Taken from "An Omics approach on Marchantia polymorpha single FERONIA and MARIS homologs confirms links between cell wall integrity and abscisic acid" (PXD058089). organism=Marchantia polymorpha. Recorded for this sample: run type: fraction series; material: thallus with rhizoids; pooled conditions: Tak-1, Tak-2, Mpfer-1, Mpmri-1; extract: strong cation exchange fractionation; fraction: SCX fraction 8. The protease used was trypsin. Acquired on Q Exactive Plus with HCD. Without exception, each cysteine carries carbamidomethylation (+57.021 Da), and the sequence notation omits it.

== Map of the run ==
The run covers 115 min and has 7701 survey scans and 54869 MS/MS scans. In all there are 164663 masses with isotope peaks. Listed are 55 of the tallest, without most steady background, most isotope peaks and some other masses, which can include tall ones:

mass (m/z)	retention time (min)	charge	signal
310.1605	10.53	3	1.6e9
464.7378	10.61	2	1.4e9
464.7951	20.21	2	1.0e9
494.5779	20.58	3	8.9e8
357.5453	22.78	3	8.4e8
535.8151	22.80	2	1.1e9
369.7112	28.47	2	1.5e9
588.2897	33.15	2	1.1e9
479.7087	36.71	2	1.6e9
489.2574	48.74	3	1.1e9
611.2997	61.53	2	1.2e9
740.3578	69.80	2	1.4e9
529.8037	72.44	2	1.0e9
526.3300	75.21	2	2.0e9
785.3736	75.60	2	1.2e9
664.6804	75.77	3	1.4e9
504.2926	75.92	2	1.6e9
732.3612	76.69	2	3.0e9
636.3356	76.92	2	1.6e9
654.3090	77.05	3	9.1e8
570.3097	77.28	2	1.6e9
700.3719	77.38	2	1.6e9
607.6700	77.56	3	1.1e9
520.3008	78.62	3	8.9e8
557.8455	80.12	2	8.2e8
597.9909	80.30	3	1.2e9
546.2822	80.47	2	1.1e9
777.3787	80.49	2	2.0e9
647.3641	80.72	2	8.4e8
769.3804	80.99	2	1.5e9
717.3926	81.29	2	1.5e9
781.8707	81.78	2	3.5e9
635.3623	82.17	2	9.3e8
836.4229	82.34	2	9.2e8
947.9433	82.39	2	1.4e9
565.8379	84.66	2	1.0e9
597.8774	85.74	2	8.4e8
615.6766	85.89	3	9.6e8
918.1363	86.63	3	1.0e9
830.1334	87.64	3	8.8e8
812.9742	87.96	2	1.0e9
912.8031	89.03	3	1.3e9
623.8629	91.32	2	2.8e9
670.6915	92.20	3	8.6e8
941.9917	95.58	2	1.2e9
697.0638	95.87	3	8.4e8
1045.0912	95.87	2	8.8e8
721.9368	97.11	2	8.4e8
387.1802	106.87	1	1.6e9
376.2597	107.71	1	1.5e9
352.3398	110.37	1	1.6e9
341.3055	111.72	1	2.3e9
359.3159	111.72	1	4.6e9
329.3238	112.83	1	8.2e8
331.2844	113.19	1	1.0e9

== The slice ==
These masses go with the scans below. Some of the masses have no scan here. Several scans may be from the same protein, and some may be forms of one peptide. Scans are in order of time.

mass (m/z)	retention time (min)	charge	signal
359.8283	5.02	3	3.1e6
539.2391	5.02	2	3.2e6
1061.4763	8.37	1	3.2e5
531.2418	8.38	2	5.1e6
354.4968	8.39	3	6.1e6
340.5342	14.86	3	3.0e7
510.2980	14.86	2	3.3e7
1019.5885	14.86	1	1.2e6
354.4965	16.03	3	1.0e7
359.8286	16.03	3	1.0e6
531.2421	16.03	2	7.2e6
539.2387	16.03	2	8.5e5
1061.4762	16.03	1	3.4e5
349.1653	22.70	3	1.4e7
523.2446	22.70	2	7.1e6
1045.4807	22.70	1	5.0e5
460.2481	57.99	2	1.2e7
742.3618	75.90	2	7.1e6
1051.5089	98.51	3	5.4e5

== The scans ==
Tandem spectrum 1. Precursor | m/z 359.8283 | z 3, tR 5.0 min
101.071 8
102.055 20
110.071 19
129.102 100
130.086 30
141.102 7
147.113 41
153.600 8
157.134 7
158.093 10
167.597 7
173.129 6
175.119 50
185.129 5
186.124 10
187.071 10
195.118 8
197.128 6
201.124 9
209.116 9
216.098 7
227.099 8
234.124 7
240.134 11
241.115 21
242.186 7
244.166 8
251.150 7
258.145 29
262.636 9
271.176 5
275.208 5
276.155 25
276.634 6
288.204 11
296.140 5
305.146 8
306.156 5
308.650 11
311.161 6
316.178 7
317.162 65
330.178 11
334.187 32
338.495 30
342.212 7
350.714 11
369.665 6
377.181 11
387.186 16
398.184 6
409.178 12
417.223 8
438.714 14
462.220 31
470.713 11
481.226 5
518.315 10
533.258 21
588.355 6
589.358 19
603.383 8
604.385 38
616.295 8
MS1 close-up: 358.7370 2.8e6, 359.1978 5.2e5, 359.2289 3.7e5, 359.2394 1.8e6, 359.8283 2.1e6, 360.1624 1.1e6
What each peak is: 102.055 is immonium E | 110.071 is immonium H | 129.102 is y1-H2O | 130.086 is y1-NH3 | 147.113 is y1 | 197.128 is b2-CH4SO | 258.145 is y2-H2O | 276.155 is y2 | 334.187 is b3-CH4SO | 338.495 is precursor-CH4SO^3+ | 377.181 is y7-CH4SO^2+ | 387.186 is y3-H2O | 398.184 is b3 | 409.178 is y7^2+ | 462.220 is y4 | 533.258 is y5 | 616.295 is y6-CH4SO
Possible sequences:
  M(ox)LHM(ox)AGEEK (secure)

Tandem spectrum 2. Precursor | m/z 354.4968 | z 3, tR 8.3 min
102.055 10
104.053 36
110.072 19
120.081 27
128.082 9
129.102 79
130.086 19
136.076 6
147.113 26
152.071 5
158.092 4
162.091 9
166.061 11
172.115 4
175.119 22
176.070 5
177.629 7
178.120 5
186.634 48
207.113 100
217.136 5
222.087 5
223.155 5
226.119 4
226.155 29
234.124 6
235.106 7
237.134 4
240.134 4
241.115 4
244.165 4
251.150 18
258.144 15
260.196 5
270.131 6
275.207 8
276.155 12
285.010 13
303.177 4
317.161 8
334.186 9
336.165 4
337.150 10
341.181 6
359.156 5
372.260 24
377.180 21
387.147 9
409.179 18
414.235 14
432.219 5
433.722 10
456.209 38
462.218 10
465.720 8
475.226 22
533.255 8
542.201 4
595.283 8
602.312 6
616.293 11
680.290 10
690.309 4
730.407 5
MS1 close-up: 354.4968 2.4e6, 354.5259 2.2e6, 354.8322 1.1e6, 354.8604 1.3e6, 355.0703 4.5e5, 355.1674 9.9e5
Compared with scan 1, this peptide measures about 15.99 Da lighter. Shared peaks include that scan's y1, y2, y4, y5 and y7^2+.
What each peak is: 102.055 is immonium E | 104.053 is immonium M | 110.072 is immonium H | 129.102 is y1-H2O | 130.086 is y1-NH3 | 147.113 is y1 | 217.136 is a2 | 258.144 is y2-H2O | 276.155 is y2 | 377.180 is y7-CH4SO^2+ | 387.147 is internal AGEE | 409.179 is y7^2+ | 433.722 is y8-CH4SO^2+ | 462.218 is y4 | 465.720 is y8^2+ | 533.255 is y5 | 616.293 is y6-CH4SO | 680.290 is y6
Possible sequences:
  MLHM(ox)AGEEK (secure)

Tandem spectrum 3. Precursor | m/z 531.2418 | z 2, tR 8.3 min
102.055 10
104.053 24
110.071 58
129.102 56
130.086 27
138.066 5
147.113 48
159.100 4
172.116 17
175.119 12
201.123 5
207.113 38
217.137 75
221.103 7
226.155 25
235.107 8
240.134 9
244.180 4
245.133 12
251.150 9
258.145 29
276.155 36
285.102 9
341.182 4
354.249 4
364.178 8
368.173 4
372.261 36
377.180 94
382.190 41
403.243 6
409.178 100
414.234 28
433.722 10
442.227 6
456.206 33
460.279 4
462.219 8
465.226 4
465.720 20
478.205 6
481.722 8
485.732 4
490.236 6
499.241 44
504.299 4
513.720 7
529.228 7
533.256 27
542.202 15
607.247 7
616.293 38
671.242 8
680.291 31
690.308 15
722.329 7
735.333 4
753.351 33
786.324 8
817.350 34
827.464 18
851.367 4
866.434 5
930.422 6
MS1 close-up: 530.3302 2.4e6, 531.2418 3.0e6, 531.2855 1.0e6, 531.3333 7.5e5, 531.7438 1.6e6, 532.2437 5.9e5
The same neutral mass as scan 2, in a different charge state and at about the same time. Shared peaks include that scan's y1, y2, y4, y5, y6, y7^2+ and y8^2+.
What each peak is: 102.055 is immonium E | 104.053 is immonium M | 110.071 is immonium H | 129.102 is y1-H2O | 130.086 is y1-NH3 | 147.113 is y1 | 217.137 is a2 | 245.133 is b2 | 251.150 is internal LH | 258.145 is y2-H2O | 276.155 is y2 | 285.102 is internal HM(ox) | 364.178 is b3-H2O | 377.180 is y7-CH4SO^2+ | 382.190 is b3 | 409.178 is y7^2+ | 433.722 is y8-CH4SO^2+ | 462.219 is y4 | 465.226 is b4-CH4SO | 465.720 is y8^2+ | 499.241 is precursor-CH4SO^2+ | 529.228 is b4 | 533.256 is y5 | 616.293 is y6-CH4SO | 680.291 is y6 | 722.329 is b7-CH4SO | 753.351 is y7-CH4SO | 786.324 is b7 | 817.350 is y7 | 851.367 is b8-CH4SO | 866.434 is y8-CH4SO
Possible sequences:
  MLHM(ox)AGEEK (secure)

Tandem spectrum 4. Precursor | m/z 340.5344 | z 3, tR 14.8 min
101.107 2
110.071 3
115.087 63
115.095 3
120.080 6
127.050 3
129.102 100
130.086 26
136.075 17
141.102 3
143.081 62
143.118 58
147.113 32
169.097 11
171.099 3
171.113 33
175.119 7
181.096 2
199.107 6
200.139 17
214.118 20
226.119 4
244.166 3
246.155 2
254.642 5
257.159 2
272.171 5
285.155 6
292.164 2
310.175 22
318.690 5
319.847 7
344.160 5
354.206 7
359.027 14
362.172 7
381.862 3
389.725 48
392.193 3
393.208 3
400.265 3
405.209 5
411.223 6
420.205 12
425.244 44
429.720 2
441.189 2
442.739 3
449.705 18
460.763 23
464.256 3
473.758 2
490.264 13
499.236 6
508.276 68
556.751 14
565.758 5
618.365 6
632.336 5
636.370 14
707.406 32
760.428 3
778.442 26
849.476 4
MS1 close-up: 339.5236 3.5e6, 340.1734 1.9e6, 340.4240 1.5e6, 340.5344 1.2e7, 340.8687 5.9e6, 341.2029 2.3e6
What each peak is: 101.107 is immonium K | 115.087 is internal AA-CO | 129.102 is y1-H2O | 130.086 is y1-NH3 | 136.075 is immonium Y | 143.081 is internal AA | 143.118 is a2 | 147.113 is y1 | 171.113 is b2 | 181.096 is internal PT-H2O | 199.107 is internal PT | 200.139 is internal AK | 214.118 is internal AAA | 254.642 is y4^2+ | 285.155 is internal AAAA | 292.164 is y2-H2O | 310.175 is y2 | 318.690 is y5^2+ | 344.160 is internal PTY-H2O | 354.206 is y6^2+ | 362.172 is internal PTY | 389.725 is y7^2+ | 411.223 is y3 | 425.244 is y8^2+ | 460.763 is y9^2+ | 490.264 is y4-H2O | 508.276 is y4 | 618.365 is y5-H2O | 636.370 is y5 | 707.406 is y6 | 760.428 is y7-H2O | 778.442 is y7 | 849.476 is y8
Possible sequences:
  VAAAAKPTYK (secure)

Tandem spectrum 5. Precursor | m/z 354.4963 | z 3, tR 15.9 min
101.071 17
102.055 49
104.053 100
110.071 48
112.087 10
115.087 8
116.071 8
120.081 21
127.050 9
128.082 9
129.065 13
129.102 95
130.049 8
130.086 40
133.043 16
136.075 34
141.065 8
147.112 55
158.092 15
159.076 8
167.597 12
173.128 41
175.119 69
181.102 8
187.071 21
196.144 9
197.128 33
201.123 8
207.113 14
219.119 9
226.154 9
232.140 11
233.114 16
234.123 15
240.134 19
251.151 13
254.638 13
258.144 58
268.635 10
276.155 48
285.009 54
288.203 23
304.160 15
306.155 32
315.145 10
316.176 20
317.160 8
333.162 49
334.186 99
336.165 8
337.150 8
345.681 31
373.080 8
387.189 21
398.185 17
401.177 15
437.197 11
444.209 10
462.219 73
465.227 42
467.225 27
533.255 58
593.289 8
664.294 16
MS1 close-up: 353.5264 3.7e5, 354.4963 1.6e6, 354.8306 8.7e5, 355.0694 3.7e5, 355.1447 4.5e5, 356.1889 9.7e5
Same precursor as scan 2, but 8 min later. A modification may sit on another residue here, which would move the fragments between the two sites. The peaks in common include that scan's y1, y2, y4 and y5.
What each peak is: 102.055 is immonium E | 104.053 is immonium M | 110.071 is immonium H | 129.102 is y1-H2O | 130.086 is y1-NH3 | 147.112 is y1 | 197.128 is b2-CH4SO | 258.144 is y2-H2O | 276.155 is y2 | 333.162 is precursor-CH4SO^3+ | 334.186 is b3-CH4SO | 387.189 is y3-H2O | 398.185 is b3 | 401.177 is y7^2+ | 444.209 is y4-H2O | 462.219 is y4 | 465.227 is b4-CH4SO | 533.255 is y5 | 593.289 is b6-CH4SO | 664.294 is y6
Possible sequences:
  M(ox)LHMAGEEK (secure)

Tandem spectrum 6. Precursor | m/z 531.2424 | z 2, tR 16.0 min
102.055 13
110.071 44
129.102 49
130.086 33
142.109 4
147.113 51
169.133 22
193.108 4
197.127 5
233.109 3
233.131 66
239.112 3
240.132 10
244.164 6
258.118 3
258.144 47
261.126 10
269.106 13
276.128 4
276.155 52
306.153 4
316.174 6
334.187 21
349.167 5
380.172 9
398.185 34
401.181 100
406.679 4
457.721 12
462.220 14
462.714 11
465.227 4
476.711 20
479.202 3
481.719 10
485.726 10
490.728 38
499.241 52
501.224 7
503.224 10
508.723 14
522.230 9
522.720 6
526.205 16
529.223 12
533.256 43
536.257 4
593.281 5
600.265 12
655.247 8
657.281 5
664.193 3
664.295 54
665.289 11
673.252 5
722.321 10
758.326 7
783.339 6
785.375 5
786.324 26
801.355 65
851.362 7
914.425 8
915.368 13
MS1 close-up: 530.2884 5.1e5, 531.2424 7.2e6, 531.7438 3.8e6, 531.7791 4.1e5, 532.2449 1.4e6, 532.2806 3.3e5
The same precursor as scan 3, but 8 min later. A modification may sit on another residue here, which would move the fragments between the two sites. Shared peaks include scan 3's b4, b7, y1, y2, y4 and y5.
What each peak is: 102.055 is immonium E | 110.071 is immonium H | 129.102 is y1-H2O | 130.086 is y1-NH3 | 147.113 is y1 | 197.127 is b2-CH4SO | 233.131 is a2 | 258.144 is y2-H2O | 261.126 is b2 | 269.106 is internal HM | 276.155 is y2 | 334.187 is b3-CH4SO | 380.172 is b3-H2O | 398.185 is b3 | 401.181 is y7^2+ | 457.721 is y8^2+ | 462.220 is y4 | 465.227 is b4-CH4SO | 499.241 is precursor-CH4SO^2+ | 522.230 is precursor-H2O^2+ | 529.223 is b4 | 533.256 is y5 | 593.281 is b6-CH4SO | 600.265 is b5 | 657.281 is b6 | 664.295 is y6 | 758.326 is a7 | 783.339 is y7-H2O | 786.324 is b7 | 801.355 is y7 | 915.368 is b8
Possible sequences:
  M(ox)LHMAGEEK (secure)

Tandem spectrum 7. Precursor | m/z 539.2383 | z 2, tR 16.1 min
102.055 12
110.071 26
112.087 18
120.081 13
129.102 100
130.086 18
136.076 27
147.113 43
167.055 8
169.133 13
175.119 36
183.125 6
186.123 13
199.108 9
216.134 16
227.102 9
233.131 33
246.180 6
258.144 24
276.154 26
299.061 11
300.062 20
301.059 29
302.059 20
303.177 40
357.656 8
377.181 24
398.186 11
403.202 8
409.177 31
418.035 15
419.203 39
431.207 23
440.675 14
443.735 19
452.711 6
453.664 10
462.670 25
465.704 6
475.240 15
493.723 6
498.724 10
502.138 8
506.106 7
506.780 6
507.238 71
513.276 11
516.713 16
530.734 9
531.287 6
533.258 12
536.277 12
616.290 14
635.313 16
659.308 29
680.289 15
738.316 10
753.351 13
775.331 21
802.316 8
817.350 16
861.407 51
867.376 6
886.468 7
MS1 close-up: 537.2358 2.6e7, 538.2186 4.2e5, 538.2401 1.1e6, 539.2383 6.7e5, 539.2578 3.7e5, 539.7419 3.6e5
The same neutral mass as scan 1, in a different charge state, but 11 min later. Recurring here: that scan's b3, y1, y2, y5 and y7^2+.
What each peak is: 102.055 is immonium E | 110.071 is immonium H | 129.102 is y1-H2O | 130.086 is y1-NH3 | 147.113 is y1 | 233.131 is a2 | 258.144 is y2-H2O | 276.154 is y2 | 377.181 is y7-CH4SO^2+ | 398.186 is b3 | 409.177 is y7^2+ | 507.238 is precursor-CH4SO^2+ | 533.258 is y5 | 616.290 is y6-CH4SO | 680.289 is y6 | 753.351 is y7-CH4SO | 802.316 is b7 | 817.350 is y7
Possible sequences:
  M(ox)LHM(ox)AGEEK (secure)

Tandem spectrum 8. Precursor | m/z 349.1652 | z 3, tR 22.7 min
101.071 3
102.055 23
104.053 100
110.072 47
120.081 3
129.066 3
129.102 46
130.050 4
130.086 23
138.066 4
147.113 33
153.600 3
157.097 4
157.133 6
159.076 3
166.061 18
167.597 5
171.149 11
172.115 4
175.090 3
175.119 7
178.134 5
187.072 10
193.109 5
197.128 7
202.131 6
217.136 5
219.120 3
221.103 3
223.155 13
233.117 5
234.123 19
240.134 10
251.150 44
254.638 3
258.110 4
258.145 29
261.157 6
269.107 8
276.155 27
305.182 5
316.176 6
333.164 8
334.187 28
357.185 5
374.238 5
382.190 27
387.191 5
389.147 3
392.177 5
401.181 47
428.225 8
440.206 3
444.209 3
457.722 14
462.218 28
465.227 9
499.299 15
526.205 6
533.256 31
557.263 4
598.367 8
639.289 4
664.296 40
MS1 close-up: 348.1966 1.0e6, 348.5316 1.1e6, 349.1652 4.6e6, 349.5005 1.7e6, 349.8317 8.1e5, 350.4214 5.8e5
Against scan 5, this peptide measures about 15.99 Da lighter. Recurring here: that scan's y1, y2, y4, y5, y6 and y7^2+. Shifted by that mass: scan 5's b3 to 382.190.
What each peak is: 101.071 is internal AG-CO | 102.055 is immonium E | 104.053 is immonium M | 110.072 is immonium H | 129.066 is internal AG | 129.102 is y1-H2O | 130.086 is y1-NH3 | 147.113 is y1 | 159.076 is internal GE-CO | 187.072 is internal GE | 217.136 is a2 | 223.155 is internal LH-CO | 251.150 is internal LH | 258.110 is internal AGE | 258.145 is y2-H2O | 269.107 is internal HM | 276.155 is y2 | 382.190 is b3 | 387.191 is y3-H2O | 389.147 is internal MAGE | 392.177 is y7-H2O^2+ | 401.181 is y7^2+ | 444.209 is y4-H2O | 457.722 is y8^2+ | 462.218 is y4 | 533.256 is y5 | 664.296 is y6
Possible sequences:
  MLHMAGEEK (secure)

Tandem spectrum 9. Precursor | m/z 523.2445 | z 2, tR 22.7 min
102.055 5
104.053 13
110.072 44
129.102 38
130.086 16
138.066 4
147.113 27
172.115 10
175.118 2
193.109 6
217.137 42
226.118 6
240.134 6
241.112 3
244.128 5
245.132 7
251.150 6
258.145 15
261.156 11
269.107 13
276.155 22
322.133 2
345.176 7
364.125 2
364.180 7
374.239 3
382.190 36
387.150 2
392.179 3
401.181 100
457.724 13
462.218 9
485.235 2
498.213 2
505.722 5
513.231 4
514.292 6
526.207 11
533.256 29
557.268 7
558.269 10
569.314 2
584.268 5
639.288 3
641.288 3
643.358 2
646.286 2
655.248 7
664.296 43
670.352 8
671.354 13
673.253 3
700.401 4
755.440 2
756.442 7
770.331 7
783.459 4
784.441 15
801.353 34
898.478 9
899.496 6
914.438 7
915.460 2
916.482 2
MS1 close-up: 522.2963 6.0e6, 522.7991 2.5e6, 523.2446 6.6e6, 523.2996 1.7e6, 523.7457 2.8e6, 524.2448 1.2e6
The same neutral mass as scan 8, at another charge and at about the same time. Recurring here: scan 8's b3, y1, y2, y4, y5, y6, y7^2+ and y8^2+.
What each peak is: 102.055 is immonium E | 104.053 is immonium M | 110.072 is immonium H | 129.102 is y1-H2O | 130.086 is y1-NH3 | 147.113 is y1 | 217.137 is a2 | 241.112 is internal HM-CO | 245.132 is b2 | 251.150 is internal LH | 258.145 is y2-H2O | 269.107 is internal HM | 276.155 is y2 | 364.180 is b3-H2O | 382.190 is b3 | 387.150 is internal AGEE | 392.179 is y7-H2O^2+ | 401.181 is y7^2+ | 457.724 is y8^2+ | 462.218 is y4 | 485.235 is a4 | 513.231 is b4 | 533.256 is y5 | 584.268 is b5 | 641.288 is b6 | 646.286 is y6-H2O | 664.296 is y6 | 770.331 is b7 | 801.353 is y7 | 914.438 is y8
Possible sequences:
  MLHMAGEEK (secure)

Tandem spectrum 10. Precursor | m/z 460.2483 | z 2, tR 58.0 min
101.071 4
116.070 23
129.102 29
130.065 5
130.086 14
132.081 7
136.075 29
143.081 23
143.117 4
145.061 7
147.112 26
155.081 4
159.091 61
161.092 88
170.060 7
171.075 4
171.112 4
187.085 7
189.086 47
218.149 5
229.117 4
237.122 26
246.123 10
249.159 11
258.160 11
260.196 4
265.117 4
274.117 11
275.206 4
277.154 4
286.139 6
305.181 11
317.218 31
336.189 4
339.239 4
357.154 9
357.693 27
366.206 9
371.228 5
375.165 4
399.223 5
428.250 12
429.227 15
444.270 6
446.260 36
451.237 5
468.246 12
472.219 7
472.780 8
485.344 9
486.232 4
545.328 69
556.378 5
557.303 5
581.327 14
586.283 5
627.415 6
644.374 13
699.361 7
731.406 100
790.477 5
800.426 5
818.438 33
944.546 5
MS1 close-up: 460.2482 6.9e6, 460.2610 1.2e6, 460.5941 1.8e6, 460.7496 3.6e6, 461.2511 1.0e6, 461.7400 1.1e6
What each peak is: 129.102 is y1-H2O | 130.086 is y1-NH3 | 143.117 is internal GL-CO | 147.112 is y1 | 159.091 is immonium W | 161.092 is a2 | 171.075 is b2-H2O | 171.112 is internal GL | 189.086 is b2 | 229.117 is internal VE | 246.123 is internal SW-CO | 260.196 is y2 | 274.117 is internal SW | 286.139 is internal VEG | 317.218 is y3 | 357.154 is b3-H2O | 357.693 is y6-NH3^2+ | 366.206 is y6^2+ | 375.165 is b3 | 399.223 is internal VEGL | 428.250 is y4-H2O | 446.260 is y4 | 451.237 is precursor-H2O^2+ | 472.219 is internal WVEG | 545.328 is y5 | 731.406 is y6 | 800.426 is y7-H2O | 818.438 is y7
Possible sequences:
  TSWVEGLK (secure)
Probably co-isolated: TYGLGPYAAPIKK [z=3] - 265.117 is b2 | 275.206 is y2 | 485.344 is y4 | 556.378 is y5 | 627.415 is y6 | 790.477 is y7

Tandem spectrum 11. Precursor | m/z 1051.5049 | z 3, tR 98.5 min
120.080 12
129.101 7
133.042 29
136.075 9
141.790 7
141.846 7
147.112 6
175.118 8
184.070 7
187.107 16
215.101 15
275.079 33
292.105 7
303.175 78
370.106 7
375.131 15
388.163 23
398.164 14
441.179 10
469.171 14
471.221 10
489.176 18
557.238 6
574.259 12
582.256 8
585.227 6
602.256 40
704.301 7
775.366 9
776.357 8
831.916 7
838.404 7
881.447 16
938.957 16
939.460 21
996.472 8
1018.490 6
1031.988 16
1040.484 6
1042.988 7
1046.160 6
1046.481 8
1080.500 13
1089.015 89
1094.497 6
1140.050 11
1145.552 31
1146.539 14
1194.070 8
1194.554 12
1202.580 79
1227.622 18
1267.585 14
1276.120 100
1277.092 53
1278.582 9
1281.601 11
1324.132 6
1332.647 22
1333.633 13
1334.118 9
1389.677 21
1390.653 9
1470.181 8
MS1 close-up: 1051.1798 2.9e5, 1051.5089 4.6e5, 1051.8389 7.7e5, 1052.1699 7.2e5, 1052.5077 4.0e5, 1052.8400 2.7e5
What each peak is: 120.080 is immonium F | 133.042 is immonium C(cam) | 175.118 is y1 | 187.107 is a2 | 215.101 is b2 | 275.079 is internal CN | 303.175 is y2 | 375.131 is b3 | 388.163 is internal CNL | 489.176 is b4 | 574.259 is a5 | 585.227 is b5-NH3 | 602.256 is b5 | 775.366 is y12^2+ | 776.357 is y6 | 831.916 is y13^2+ | 881.447 is y14^2+ | 938.957 is y15^2+ | 939.460 is y15^2+ isotope | 996.472 is y16^2+ | 1031.988 is y17^2+ | 1080.500 is y18-NH3^2+ | 1089.015 is y18^2+ | 1145.552 is y19^2+ | 1194.070 is y20-NH3^2+ | 1202.580 is y20^2+ | 1267.585 is y21-NH3^2+ | 1276.120 is y21^2+ | 1324.132 is y22-NH3^2+ | 1332.647 is y22^2+ | 1389.677 is y23^2+
Possible sequences:
  DVCNLFNINADDVIQFVENRPFNDQR (secure)

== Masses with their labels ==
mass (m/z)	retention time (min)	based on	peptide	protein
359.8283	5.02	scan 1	M(ox)LHM(ox)AGEEK	UDP-glucose 4,6-dehydratase (A0A176W4M3)
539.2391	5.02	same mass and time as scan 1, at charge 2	M(ox)LHM(ox)AGEEK	UDP-glucose 4,6-dehydratase (A0A176W4M3)
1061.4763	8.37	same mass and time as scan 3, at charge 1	MLHM(ox)AGEEK	UDP-glucose 4,6-dehydratase (A0A176W4M3)
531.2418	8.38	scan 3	MLHM(ox)AGEEK	UDP-glucose 4,6-dehydratase (A0A176W4M3)
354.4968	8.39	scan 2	MLHM(ox)AGEEK	UDP-glucose 4,6-dehydratase (A0A176W4M3)
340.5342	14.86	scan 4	VAAAAKPTYK	UDP-glucose 4,6-dehydratase (A0A176W4M3)
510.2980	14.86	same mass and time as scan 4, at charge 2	VAAAAKPTYK	UDP-glucose 4,6-dehydratase (A0A176W4M3)
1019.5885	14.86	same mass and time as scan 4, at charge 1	VAAAAKPTYK	UDP-glucose 4,6-dehydratase (A0A176W4M3)
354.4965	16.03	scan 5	M(ox)LHMAGEEK	UDP-glucose 4,6-dehydratase (A0A176W4M3)
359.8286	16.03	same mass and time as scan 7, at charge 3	M(ox)LHM(ox)AGEEK	UDP-glucose 4,6-dehydratase (A0A176W4M3)
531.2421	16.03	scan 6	M(ox)LHMAGEEK	UDP-glucose 4,6-dehydratase (A0A176W4M3)
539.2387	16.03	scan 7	M(ox)LHM(ox)AGEEK	UDP-glucose 4,6-dehydratase (A0A176W4M3)
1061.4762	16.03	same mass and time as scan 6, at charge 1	M(ox)LHMAGEEK	UDP-glucose 4,6-dehydratase (A0A176W4M3)
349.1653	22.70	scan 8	MLHMAGEEK	UDP-glucose 4,6-dehydratase (A0A176W4M3)
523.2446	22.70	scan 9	MLHMAGEEK	UDP-glucose 4,6-dehydratase (A0A176W4M3)
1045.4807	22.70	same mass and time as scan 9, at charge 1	MLHMAGEEK	UDP-glucose 4,6-dehydratase (A0A176W4M3)
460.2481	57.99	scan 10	TSWVEGLK	UDP-glucose 4,6-dehydratase (A0A176W4M3)
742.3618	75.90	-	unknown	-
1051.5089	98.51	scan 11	DVCNLFNINADDVIQFVENRPFNDQR	UDP-glucose 4,6-dehydratase (A0A176W4M3)

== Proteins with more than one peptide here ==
- Scans 1, 2, 3, 4, 5, 6, 7, 8, 9, 10 and 11: 4 peptides of UDP-glucose 4,6-dehydratase (AXG93_4666s1170, A0A176W4M3). These scans cover residues 269-294, 311-318, 344-352 and 387-396 of its 683 residues.